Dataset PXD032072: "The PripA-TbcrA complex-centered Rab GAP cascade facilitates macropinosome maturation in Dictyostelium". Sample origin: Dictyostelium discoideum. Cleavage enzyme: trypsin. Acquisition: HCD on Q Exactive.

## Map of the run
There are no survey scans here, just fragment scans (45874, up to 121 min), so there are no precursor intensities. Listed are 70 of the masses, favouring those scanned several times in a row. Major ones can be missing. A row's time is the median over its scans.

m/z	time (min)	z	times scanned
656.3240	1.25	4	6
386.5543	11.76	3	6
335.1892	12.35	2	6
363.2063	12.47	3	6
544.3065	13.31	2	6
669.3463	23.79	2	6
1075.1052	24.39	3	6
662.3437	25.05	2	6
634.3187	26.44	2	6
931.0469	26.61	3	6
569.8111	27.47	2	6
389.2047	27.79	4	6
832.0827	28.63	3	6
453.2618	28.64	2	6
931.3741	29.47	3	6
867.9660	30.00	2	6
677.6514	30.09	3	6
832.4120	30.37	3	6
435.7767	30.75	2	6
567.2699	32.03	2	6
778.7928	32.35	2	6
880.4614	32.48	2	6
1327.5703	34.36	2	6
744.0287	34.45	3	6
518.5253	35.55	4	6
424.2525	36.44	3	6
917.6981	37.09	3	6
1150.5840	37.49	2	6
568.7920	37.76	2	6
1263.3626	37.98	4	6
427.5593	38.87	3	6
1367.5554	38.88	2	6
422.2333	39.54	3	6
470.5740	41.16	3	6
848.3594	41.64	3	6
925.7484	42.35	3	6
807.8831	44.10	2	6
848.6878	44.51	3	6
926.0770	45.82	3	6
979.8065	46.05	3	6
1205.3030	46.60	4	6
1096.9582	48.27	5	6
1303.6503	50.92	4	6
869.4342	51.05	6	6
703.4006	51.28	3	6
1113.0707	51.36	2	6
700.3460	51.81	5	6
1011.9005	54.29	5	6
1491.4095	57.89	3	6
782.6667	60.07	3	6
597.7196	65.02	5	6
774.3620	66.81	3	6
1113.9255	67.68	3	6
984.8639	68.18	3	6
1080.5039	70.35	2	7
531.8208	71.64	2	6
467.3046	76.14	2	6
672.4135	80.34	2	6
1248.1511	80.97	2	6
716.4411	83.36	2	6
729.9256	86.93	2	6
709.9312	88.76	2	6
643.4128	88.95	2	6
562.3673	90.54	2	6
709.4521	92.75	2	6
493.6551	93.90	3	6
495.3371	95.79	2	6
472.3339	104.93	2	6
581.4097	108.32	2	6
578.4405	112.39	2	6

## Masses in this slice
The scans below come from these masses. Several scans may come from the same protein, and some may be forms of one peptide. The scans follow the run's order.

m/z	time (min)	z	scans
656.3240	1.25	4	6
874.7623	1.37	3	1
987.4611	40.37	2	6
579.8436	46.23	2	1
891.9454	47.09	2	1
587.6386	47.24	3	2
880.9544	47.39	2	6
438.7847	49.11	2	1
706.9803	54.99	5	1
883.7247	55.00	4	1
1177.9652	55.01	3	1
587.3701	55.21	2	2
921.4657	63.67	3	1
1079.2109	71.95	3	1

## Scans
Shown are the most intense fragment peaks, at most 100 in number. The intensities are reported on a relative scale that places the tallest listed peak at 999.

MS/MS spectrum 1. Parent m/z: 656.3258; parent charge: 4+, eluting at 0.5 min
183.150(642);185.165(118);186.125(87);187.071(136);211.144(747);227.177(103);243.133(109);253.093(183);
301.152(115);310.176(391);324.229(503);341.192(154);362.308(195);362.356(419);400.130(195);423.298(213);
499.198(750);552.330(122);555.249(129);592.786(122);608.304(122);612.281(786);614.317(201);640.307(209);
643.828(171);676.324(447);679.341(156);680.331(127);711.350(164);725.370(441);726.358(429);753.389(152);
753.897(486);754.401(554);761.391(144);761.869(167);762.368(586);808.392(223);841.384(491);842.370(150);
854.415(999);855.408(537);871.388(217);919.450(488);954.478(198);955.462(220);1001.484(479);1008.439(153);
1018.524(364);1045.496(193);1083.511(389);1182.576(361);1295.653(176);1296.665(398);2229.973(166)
Peak assignments: {"253.09": "b2", "301.15": "internal-TAAG", "310.18": "y2", "400.13": "b3", "499.20": "b4", "555.25": "y9(2+)", "608.30": "y11-CH4SO(2+)", "612.28": "b5", "640.31": "y11(2+)", "679.34": "y13-CH4SO(2+)", "711.35": "y13(2+)", "725.37": "b6", "761.87": "y14(2+)", "854.42": "b7", "871.39": "y7", "1001.48": "b8", "1008.44": "y8", "1045.50": "y9-CH4SO"}
Putative peptide: DHM[Oxidation]VLLEFVTAAGITHGM[Oxidation]DELYK (0.99)
Protein: Green fluorescent protein (GFP, P42212, Aequorea victoria)

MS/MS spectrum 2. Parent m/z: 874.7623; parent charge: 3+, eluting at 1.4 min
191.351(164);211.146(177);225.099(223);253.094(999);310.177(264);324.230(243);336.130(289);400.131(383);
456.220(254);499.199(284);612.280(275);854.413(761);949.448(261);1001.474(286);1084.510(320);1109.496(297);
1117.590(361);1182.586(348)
The same neutral mass as scan 1, at another charge. Shared peaks include that scan's b2, b3, b4, b5, b7, b8 and y2.
Peak assignments: {"225.10": "a2", "253.09": "b2", "310.18": "y2", "336.13": "b3-CH4SO", "400.13": "b3", "499.20": "b4", "612.28": "b5", "854.41": "b7", "949.45": "y17(2+)", "1001.47": "b8", "1109.50": "y9"}
Putative peptide: DHM[Oxidation]VLLEFVTAAGITHGM[Oxidation]DELYK (0.90)
Protein: Green fluorescent protein (GFP, P42212, Aequorea victoria)

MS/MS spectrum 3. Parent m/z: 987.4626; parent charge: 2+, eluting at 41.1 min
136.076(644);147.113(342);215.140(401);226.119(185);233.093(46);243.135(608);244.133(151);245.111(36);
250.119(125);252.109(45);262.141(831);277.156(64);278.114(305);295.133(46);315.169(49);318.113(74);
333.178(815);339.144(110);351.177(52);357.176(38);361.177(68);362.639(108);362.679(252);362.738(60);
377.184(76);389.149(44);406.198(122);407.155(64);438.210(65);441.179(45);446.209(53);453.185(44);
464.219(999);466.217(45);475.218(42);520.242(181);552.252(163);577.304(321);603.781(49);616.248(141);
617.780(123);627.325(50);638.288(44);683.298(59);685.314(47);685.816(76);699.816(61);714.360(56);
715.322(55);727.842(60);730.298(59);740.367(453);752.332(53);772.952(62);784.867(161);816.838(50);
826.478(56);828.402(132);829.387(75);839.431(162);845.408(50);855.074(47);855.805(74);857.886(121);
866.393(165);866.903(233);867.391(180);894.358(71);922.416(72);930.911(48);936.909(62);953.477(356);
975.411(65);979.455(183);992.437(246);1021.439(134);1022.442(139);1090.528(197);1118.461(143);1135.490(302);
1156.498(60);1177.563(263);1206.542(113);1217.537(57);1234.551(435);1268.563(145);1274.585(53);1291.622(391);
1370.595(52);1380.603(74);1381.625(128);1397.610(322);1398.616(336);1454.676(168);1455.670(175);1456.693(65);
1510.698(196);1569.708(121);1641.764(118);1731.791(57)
Peak assignments: {"136.08": "immonium Y", "147.11": "y1", "215.14": "a2", "243.14": "b2", "244.13": "y2-H2O", "245.11": "y2-NH3", "250.12": "internal-YN-CO", "252.11": "internal-HN", "262.14": "y2", "277.16": "internal-YI", "278.11": "internal-YN", "315.17": "y3-H2O", "318.11": "internal-MAD", "333.18": "y3", "339.14": "internal-NSH", "351.18": "internal-HNV", "377.18": "internal-NVY", "389.15": "internal-EYN-H2O", "406.20": "b3", "407.16": "internal-EYN", "438.21": "internal-SHNV", "441.18": "internal-YNY", "446.21": "y4-H2O", "453.19": "internal-NSHN", "464.22": "y4", "520.24": "b4", "577.30": "y5", "617.78": "b10(2+)", "683.30": "b5", "727.84": "y12(2+)", "740.37": "y6", "784.87": "y13(2+)", "839.43": "y7", "857.89": "y14-NH3(2+)", "866.39": "y14(2+)", "866.90": "y14(2+)+i", "930.91": "y15(2+)", "953.48": "y8", "1021.44": "b8", "1022.44": "b8+i", "1090.53": "y9", "1118.46": "b9-NH3", "1135.49": "b9", "1177.56": "y10", "1217.54": "b10-NH3", "1234.55": "b10", "1274.59": "y11-NH3", "1291.62": "y11", "1380.60": "b11-NH3", "1397.61": "b11", "1398.62": "b11+i", "1454.68": "y12", "1455.67": "y12+i", "1510.70": "b12", "1731.79": "y14"}
Putative peptide: LEYNYNSHNVYIMADK (0.99)
Protein: Green fluorescent protein (GFP, P42212, Aequorea victoria)

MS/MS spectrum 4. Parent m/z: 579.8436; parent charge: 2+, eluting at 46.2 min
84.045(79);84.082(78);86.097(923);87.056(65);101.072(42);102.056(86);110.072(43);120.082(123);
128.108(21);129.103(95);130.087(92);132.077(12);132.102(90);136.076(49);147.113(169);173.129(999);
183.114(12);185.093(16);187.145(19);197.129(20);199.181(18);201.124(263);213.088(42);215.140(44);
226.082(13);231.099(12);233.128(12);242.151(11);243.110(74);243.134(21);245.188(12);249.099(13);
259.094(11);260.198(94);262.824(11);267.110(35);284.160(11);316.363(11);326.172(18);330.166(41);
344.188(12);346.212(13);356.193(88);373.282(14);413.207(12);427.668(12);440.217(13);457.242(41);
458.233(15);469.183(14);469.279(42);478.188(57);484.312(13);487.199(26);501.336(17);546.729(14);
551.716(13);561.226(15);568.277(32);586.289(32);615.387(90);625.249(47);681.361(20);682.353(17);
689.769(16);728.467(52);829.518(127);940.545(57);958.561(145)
Peak assignments: {"84.05": "immonium E-H2O", "84.08": "immonium K-NH3", "86.10": "immonium L/I", "87.06": "immonium N", "101.07": "immonium Q", "102.06": "immonium E", "129.10": "y1-H2O", "130.09": "y1-NH3", "147.11": "y1", "173.13": "a2", "183.11": "b2-H2O", "187.15": "internal-TL-CO", "197.13": "internal-TL-H2O", "201.12": "b2", "213.09": "internal-ET-H2O", "215.14": "internal-TL", "231.10": "internal-ET", "242.15": "internal-QI", "243.11": "internal-NQ", "243.13": "internal-LE", "260.20": "y2", "330.17": "b3", "356.19": "internal-LNQ", "373.28": "y3", "413.21": "b4-H2O", "457.24": "internal-TLNQ", "469.28": "internal-LNQI", "484.31": "y4-NH3", "501.34": "y4", "615.39": "y5", "728.47": "y6", "829.52": "y7", "940.55": "y8-H2O", "958.56": "y8"}
Putative peptide: SLETLNQIIK (0.99)
Protein: Uncharacterized protein (Q8MP26)

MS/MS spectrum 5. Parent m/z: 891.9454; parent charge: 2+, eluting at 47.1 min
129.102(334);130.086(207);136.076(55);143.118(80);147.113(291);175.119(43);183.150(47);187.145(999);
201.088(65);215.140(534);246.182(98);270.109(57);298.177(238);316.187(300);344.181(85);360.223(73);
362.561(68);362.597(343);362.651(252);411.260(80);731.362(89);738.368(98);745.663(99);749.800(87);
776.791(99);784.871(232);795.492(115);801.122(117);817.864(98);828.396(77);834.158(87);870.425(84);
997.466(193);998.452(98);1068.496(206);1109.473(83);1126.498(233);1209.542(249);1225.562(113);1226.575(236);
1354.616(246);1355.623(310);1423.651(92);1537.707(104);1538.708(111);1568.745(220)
Peak assignments: {"129.10": "y1-H2O", "130.09": "y1-NH3", "147.11": "y1", "187.15": "a2", "215.14": "b2", "246.18": "y2", "298.18": "b3-H2O", "316.19": "b3", "344.18": "internal-TLE", "360.22": "y3", "411.26": "b4-H2O", "738.37": "y6", "784.87": "y14(2+)", "997.47": "y9", "1109.47": "y10-NH3", "1126.50": "y10", "1225.56": "y11", "1354.62": "y12", "1355.62": "y12+i", "1423.65": "b13", "1537.71": "b14", "1538.71": "b14+i", "1568.75": "y14"}
Putative peptide: TITLEVEGSDNIENVK and a sodium ion in place of a proton (+21.982 Da), position not fixed by the fragments (0.90)
Protein: Ubiquitin-ribosomal protein eL40 fusion protein (ubqB, P14794) (or a close relative)

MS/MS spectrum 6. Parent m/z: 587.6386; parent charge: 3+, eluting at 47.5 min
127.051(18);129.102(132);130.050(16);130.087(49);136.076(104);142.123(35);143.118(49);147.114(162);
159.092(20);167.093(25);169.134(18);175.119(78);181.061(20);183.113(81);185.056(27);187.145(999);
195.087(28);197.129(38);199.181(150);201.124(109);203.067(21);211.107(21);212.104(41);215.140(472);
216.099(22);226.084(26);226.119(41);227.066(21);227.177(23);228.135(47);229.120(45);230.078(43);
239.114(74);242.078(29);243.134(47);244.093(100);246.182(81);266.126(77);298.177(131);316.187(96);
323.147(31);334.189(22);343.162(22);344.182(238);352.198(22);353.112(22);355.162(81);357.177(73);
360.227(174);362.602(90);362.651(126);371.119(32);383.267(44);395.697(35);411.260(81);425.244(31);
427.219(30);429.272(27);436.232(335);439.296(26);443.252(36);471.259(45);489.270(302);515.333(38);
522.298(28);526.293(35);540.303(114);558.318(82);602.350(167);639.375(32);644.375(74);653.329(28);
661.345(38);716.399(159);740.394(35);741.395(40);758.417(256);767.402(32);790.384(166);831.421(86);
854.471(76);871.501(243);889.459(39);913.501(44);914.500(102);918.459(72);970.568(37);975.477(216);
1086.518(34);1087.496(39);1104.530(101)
Compared with scan 5, this peptide measures about 21.98 Da lighter. Shared peaks include that scan's b2, b3, y1, y2 and y3. Shifted by that mass: scan 5's y6 to 716.40, y9 to 975.48, y10 to 1104.53.
Peak assignments: {"129.10": "y1-H2O", "130.09": "y1-NH3", "147.11": "y1", "185.06": "internal-SD-H2O", "187.15": "a2", "197.13": "b2-H2O", "201.12": "internal-EV-CO", "203.07": "internal-SD", "211.11": "internal-EV-H2O", "215.14": "b2", "216.10": "internal-EN-CO", "226.08": "internal-EN-H2O", "228.14": "internal-NI", "229.12": "internal-EV", "230.08": "internal-DN", "243.13": "internal-LE", "244.09": "internal-EN", "246.18": "y2", "298.18": "b3-H2O", "316.19": "b3", "343.16": "internal-DNI", "344.18": "internal-TLE", "357.18": "internal-NIE", "360.23": "y3", "411.26": "b4-H2O", "429.27": "b4", "443.25": "internal-TLEV", "471.26": "y4-H2O", "489.27": "y4", "540.30": "b5-H2O", "558.32": "b5", "602.35": "y5", "639.38": "b6-H2O", "716.40": "y6", "831.42": "y7", "918.46": "y8", "975.48": "y9", "1086.52": "y10-H2O", "1087.50": "y10-NH3", "1104.53": "y10"}
Putative peptide: TITLEVEGSDNIENVK (0.99)
Protein: Ubiquitin-ribosomal protein eL40 fusion protein (ubqB, P14794) (or a close relative)
Probably mixed in: HQGLPQEVLNENLLR [z=3] - y1 175.12, b2 266.13, b3 323.15, b4 436.23, y4 515.33, y5 644.38, b6 661.35, y6 758.42, b7 790.38, y7 871.50, b8 889.46, y8 970.57

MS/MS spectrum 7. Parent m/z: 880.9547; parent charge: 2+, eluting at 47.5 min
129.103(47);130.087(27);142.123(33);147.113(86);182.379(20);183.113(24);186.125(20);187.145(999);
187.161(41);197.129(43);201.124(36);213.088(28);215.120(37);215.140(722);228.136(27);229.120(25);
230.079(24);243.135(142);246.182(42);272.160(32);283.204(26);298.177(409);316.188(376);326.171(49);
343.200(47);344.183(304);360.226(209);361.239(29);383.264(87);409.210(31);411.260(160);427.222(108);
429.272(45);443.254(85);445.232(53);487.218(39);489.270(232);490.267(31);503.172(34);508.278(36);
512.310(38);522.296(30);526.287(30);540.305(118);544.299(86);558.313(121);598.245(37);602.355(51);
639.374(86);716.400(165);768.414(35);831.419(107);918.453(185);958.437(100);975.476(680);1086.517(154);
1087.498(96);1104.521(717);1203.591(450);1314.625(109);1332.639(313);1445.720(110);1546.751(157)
Same neutral mass as scan 6, at another charge and at about the same time. The peaks in common include that scan's y3, y4, y5, y6, y7, y8, y9 and y10.
Peak assignments: {"129.10": "y1-H2O", "130.09": "y1-NH3", "147.11": "y1", "187.15": "a2", "197.13": "b2-H2O", "201.12": "internal-EV-CO", "215.14": "b2", "228.14": "internal-NI", "229.12": "internal-EV", "230.08": "internal-DN", "243.14": "internal-LE", "246.18": "y2", "298.18": "b3-H2O", "316.19": "b3", "326.17": "internal-TLE-H2O", "343.20": "y3-NH3", "344.18": "internal-TLE", "360.23": "y3", "411.26": "b4-H2O", "429.27": "b4", "443.25": "internal-TLEV", "489.27": "y4", "540.31": "b5-H2O", "558.31": "b5", "602.36": "y5", "639.37": "b6-H2O", "716.40": "y6", "768.41": "b7-H2O", "831.42": "y7", "918.45": "y8", "975.48": "y9", "1086.52": "y10-H2O", "1087.50": "y10-NH3", "1104.52": "y10", "1203.59": "y11", "1314.63": "y12-H2O", "1332.64": "y12", "1445.72": "y13", "1546.75": "y14"}
Putative peptide: TITLEVEGSDNIENVK (0.99)
Protein: Ubiquitin-ribosomal protein eL40 fusion protein (ubqB, P14794) (or a close relative)

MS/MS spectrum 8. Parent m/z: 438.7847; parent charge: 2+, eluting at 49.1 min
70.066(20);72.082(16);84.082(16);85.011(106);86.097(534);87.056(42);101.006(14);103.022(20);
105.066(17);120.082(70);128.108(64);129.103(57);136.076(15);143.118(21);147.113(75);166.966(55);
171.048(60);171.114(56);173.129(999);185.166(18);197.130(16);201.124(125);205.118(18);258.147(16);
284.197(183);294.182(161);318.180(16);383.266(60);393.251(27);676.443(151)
Peak assignments: {"72.08": "immonium V", "84.08": "immonium K-NH3", "86.10": "immonium L/I", "120.08": "immonium F", "129.10": "y1-H2O", "143.12": "internal-IG-CO", "147.11": "y1", "171.11": "internal-IG", "173.13": "a2", "201.12": "b2", "258.15": "b3", "284.20": "internal-IGI", "294.18": "y2", "383.27": "internal-GIIV", "393.25": "y3", "676.44": "y6"}
Putative peptide: SIGIIVFK (0.75); alternatively something unlisted (0.25)
Protein: Uncharacterized protein (DDB_G0272200, Q75JS7), if the peptide is right

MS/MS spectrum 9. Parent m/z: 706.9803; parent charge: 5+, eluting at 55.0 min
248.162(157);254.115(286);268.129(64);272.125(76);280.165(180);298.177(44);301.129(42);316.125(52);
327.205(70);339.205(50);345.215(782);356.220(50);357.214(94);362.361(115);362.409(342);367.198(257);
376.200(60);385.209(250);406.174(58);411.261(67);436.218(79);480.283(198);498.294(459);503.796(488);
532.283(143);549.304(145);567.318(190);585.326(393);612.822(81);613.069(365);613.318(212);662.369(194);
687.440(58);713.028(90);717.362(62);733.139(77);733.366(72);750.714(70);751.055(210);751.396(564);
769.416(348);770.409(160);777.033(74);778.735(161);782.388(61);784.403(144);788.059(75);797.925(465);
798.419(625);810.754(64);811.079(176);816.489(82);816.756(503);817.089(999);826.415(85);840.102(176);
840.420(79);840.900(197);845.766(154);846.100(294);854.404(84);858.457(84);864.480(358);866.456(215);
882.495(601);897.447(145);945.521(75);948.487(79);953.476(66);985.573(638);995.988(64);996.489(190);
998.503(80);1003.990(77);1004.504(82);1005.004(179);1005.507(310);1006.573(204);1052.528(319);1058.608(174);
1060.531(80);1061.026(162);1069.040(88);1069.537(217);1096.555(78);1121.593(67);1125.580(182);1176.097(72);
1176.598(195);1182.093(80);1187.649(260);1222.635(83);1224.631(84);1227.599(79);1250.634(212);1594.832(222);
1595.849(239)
Peak assignments: {"248.16": "y2", "254.12": "b3-H2O", "272.13": "b3", "280.17": "internal-PSI-H2O", "298.18": "internal-PSI", "301.13": "internal-YH", "327.21": "y3-H2O", "345.22": "y3", "357.21": "a4", "367.20": "b4-H2O", "385.21": "b4", "406.17": "internal-QNY", "411.26": "internal-PSIL", "480.28": "b5-H2O", "498.29": "b5", "503.80": "y9(2+)", "532.28": "y14(3+)", "567.32": "b6-H2O", "585.33": "b6", "713.03": "y18(3+)", "717.36": "internal-PTLQNY", "750.71": "y19(3+)", "751.40": "b8-H2O", "769.42": "b8", "784.40": "y20(3+)", "797.93": "y14(2+)", "798.42": "y14(2+)+i", "816.76": "y21(3+)", "817.09": "y21(3+)+i", "845.77": "y22(3+)", "846.10": "y22(3+)+i", "864.48": "b9-H2O", "866.46": "y15(2+)", "882.50": "b9", "996.49": "y17-NH3(2+)", "1005.00": "y17(2+)", "1005.51": "y17(2+)+i", "1006.57": "y9", "1060.53": "y18-NH3(2+)", "1061.03": "y18-NH3(2+)+i", "1069.04": "y18(2+)", "1069.54": "y18(2+)+i", "1125.58": "y19(2+)", "1176.10": "y20(2+)", "1176.60": "y20(2+)+i", "1224.63": "y21(2+)", "1594.83": "y14", "1595.85": "y14+i"}
Putative peptide: SPSILSPSLLSPTLQNYHPTFQDTRPHGIPTK at M+1 (0.98)
Protein: Uncharacterized protein (Q8MP26)

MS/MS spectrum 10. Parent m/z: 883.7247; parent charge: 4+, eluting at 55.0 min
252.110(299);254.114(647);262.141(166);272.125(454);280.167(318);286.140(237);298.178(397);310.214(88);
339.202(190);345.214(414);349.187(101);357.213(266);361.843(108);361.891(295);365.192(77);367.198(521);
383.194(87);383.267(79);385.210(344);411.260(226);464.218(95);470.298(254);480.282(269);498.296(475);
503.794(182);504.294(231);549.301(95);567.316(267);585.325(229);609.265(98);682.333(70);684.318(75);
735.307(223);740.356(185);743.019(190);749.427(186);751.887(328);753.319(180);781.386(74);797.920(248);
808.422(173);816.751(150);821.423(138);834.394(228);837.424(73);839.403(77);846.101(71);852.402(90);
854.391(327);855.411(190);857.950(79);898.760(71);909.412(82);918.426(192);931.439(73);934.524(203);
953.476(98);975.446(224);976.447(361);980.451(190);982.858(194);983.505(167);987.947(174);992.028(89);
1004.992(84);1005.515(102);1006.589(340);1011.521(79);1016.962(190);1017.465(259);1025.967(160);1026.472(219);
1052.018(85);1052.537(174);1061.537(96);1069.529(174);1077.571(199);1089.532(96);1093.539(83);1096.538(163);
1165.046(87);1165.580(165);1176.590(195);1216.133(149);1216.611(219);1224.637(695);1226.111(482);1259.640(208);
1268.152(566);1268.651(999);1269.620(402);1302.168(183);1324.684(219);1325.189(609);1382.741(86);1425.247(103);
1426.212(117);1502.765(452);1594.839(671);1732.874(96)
Peak assignments: {"254.11": "b3-H2O", "272.13": "b3", "280.17": "internal-PSI-H2O", "286.14": "internal-SPT", "298.18": "internal-PSI", "345.21": "y3", "357.21": "a4", "367.20": "b4-H2O", "385.21": "b4", "411.26": "internal-PSIL", "470.30": "a5", "480.28": "b5-H2O", "498.30": "b5", "503.79": "y9(2+)", "504.29": "y9(2+)+i", "567.32": "b6-H2O", "585.33": "b6", "749.43": "y7", "797.92": "y14(2+)", "816.75": "y21(3+)", "857.95": "y15-NH3(2+)", "1004.99": "y17(2+)", "1006.59": "y9", "1011.52": "y27(3+)", "1216.13": "y21-NH3(2+)", "1224.64": "y21(2+)", "1259.64": "y22-NH3(2+)", "1268.15": "y22(2+)", "1268.65": "y22(2+)+i", "1324.68": "y23(2+)", "1325.19": "y23(2+)+i", "1594.84": "y14"}
Putative peptide: SPSILSPSLLSPTLQNYHPTFQDTRPHGIPTK at M+2 (0.80); alternatively SPSILSPSLLSPTLQN[Deamidated]YHPTFQDTRPHGIPTK at M+1 (0.05); alternatively something unlisted (0.15)
A deamidated peptide is hard to tell from a heavier isotope of the unmodified one.
Protein: Uncharacterized protein (Q8MP26)

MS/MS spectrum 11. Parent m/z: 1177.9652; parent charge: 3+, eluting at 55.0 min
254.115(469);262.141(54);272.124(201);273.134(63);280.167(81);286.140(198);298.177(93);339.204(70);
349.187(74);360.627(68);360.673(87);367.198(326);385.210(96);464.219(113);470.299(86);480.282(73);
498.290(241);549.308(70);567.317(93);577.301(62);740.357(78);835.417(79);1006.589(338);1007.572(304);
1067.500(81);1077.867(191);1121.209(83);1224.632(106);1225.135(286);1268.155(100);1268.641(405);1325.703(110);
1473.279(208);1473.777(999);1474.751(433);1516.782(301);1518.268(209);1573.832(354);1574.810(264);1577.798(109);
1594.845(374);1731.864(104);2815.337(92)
Peak assignments: {"254.12": "b3-H2O", "272.12": "b3", "280.17": "internal-PSI-H2O", "286.14": "internal-SPT", "298.18": "internal-PSI", "367.20": "b4-H2O", "385.21": "b4", "470.30": "a5", "480.28": "b5-H2O", "498.29": "b5", "567.32": "b6-H2O", "1006.59": "y9", "1224.63": "y21(2+)", "1225.14": "y21(2+)+i", "1268.16": "y22(2+)", "1473.28": "y26(2+)", "1473.78": "y26(2+)+i", "1516.78": "y27(2+)", "1577.80": "y14-NH3", "1594.85": "y14", "1731.86": "y15"}
Putative peptide: SPSILSPSLLSPTLQNYHPTFQDTRPHGIPTK at M+2 (0.60); alternatively SPSILSPSLLSPTLQN[Deamidated]YHPTFQDTRPHGIPTK at M+1 (0.25); alternatively SPSILSPSLLSPTLQ[Deamidated]NYHPTFQDTRPHGIPTK at M+1 (0.05)
A deamidated peptide is hard to tell from a heavier isotope of the unmodified one.
Protein: Uncharacterized protein (Q8MP26)

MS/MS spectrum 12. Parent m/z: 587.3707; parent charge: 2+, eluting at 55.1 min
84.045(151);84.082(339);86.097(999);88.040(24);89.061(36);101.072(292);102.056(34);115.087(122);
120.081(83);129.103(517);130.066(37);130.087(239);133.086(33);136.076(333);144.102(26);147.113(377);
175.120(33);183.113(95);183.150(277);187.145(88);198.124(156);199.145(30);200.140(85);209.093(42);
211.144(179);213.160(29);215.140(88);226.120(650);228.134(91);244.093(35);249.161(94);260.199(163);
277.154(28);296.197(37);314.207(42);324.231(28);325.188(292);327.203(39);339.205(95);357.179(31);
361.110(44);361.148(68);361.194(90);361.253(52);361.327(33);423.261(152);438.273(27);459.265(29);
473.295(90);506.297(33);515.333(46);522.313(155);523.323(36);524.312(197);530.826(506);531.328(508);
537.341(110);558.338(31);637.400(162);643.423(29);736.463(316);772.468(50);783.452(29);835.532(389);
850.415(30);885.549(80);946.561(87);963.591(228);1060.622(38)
Peak assignments: {"84.05": "immonium Q-NH3", "84.08": "immonium K-NH3", "86.10": "immonium L/I", "101.07": "immonium Q", "129.10": "y1-H2O", "130.09": "y1-NH3", "136.08": "immonium Y", "147.11": "y1", "183.15": "a2", "187.15": "internal-LT-CO", "198.12": "internal-PQ-CO", "199.15": "internal-VV", "200.14": "internal-QV-CO", "211.14": "b2", "213.16": "internal-VL", "215.14": "internal-LT", "226.12": "internal-PQ", "228.13": "internal-QV", "249.16": "internal-YL-CO", "260.20": "y2", "277.15": "internal-YL", "296.20": "internal-VLT-H2O", "314.21": "internal-VLT", "325.19": "internal-PQV", "327.20": "internal-QVV", "339.21": "b3", "423.26": "y3", "438.27": "b4", "473.30": "y8-H2O(2+)", "506.30": "y4-H2O", "522.31": "y9-NH3(2+)", "524.31": "y4", "530.83": "y9(2+)", "531.33": "y9(2+)+i", "537.34": "b5", "637.40": "y5", "736.46": "y6", "835.53": "y7", "946.56": "y8-NH3", "963.59": "y8"}
Putative peptide: LPQVVLTYLK (0.99)
Protein: Uncharacterized protein (DDB_G0272200, Q75JS7)

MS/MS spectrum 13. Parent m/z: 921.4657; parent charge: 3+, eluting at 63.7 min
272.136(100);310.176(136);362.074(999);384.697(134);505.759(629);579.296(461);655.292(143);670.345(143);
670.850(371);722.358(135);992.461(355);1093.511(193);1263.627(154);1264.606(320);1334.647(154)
Peak assignments: {"272.14": "b2", "310.18": "y2", "384.70": "b6(2+)", "505.76": "b8(2+)", "579.30": "b9(2+)", "655.29": "b5", "670.35": "b11-H2O(2+)", "670.85": "b11-NH3(2+)", "992.46": "y8", "1093.51": "y9", "1263.63": "y11", "1334.65": "y12"}
Putative peptide: RDHM[Oxidation]VLLEFVTAAGITHGMDELYK (0.90)
Protein: Green fluorescent protein (GFP, P42212, Aequorea victoria)

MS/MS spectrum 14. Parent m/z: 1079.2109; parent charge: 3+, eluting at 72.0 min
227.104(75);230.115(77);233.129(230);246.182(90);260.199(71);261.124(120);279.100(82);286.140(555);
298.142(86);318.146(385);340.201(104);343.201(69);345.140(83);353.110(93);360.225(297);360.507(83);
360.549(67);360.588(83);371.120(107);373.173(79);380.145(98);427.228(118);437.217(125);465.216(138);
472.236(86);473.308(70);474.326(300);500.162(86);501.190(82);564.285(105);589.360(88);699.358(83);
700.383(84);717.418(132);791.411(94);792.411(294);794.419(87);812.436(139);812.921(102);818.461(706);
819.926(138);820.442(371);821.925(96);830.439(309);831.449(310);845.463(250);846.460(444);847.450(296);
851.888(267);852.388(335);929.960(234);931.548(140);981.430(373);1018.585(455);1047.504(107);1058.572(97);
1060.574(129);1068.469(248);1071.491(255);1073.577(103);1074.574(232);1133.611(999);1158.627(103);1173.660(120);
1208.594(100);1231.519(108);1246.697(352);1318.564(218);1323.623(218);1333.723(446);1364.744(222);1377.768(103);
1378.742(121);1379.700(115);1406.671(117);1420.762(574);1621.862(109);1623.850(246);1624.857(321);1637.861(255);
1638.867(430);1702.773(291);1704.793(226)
Peak assignments: {"260.20": "y2", "286.14": "b3", "340.20": "internal-PNK", "343.20": "internal-ITQ", "345.14": "internal-TQD", "380.15": "internal-DTY", "472.24": "b5", "474.33": "y4", "589.36": "y5", "700.38": "y6-NH3", "717.42": "y6", "818.46": "y7", "851.89": "b15(2+)", "852.39": "b15(2+)+i", "931.55": "y8", "1018.59": "y9", "1133.61": "y10", "1208.59": "b11", "1246.70": "y11", "1323.62": "b12", "1333.72": "y12", "1406.67": "b13-H2O", "1420.76": "y13", "1702.77": "b15"}
Putative peptide: GIDVSYSPNKFDTYDLSSLDSITQDTLIK (0.99)
Protein: Uncharacterized protein (DDB_G0272200, Q75JS7)

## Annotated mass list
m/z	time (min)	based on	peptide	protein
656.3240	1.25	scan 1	DHM[Oxidation]VLLEFVTAAGITHGM[Oxidation]DELYK	GFP
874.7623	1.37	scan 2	DHM[Oxidation]VLLEFVTAAGITHGM[Oxidation]DELYK	GFP
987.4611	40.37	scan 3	LEYNYNSHNVYIMADK	GFP
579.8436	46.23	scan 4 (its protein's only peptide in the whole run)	SLETLNQIIK	Uncharacterized protein (Q8MP26) (rests on one peptide)
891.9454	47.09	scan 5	TITLEVEGSDNIENVK with a sodium ion in place of a proton (+21.982 Da) (unlocalised)	ubqB (or a close relative)
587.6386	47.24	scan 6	TITLEVEGSDNIENVK	ubqB (or a close relative)
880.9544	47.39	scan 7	TITLEVEGSDNIENVK	ubqB (or a close relative)
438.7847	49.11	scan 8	SIGIIVFK (uncertain)	Uncharacterized protein (Q75JS7), if the peptide is right
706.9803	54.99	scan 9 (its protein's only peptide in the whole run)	SPSILSPSLLSPTLQNYHPTFQDTRPHGIPTK at M+1	Uncharacterized protein (Q8MP26) (rests on one peptide)
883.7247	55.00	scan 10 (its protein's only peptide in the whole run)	SPSILSPSLLSPTLQNYHPTFQDTRPHGIPTK at M+2 (uncertain)	Uncharacterized protein (Q8MP26) (rests on one peptide)
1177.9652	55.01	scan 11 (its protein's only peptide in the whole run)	SPSILSPSLLSPTLQNYHPTFQDTRPHGIPTK at M+2 (uncertain)	Uncharacterized protein (Q8MP26) (rests on one peptide)
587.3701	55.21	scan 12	LPQVVLTYLK	Uncharacterized protein (Q75JS7)
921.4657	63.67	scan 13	RDHM[Oxidation]VLLEFVTAAGITHGMDELYK	GFP
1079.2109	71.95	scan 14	GIDVSYSPNKFDTYDLSSLDSITQDTLIK	Uncharacterized protein (Q75JS7)

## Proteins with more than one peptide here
- Scans 1, 2, 3 and 13: 3 peptides of Green fluorescent protein (GFP, P42212, Aequorea victoria). These scans cover residues 141-156 and 215-238 of its 238 residues.
- Scans 4, 9, 10 and 11: 2 peptides of Uncharacterized protein (Q8MP26). These scans cover residues 358-367 and 863-894 of its 1004 residues.
- Scans 12 and 14: 2 peptides of Uncharacterized protein (DDB_G0272200, Q75JS7). These scans cover residues 545-554 and 557-585 of its 877 residues. Scan 8 may belong here too.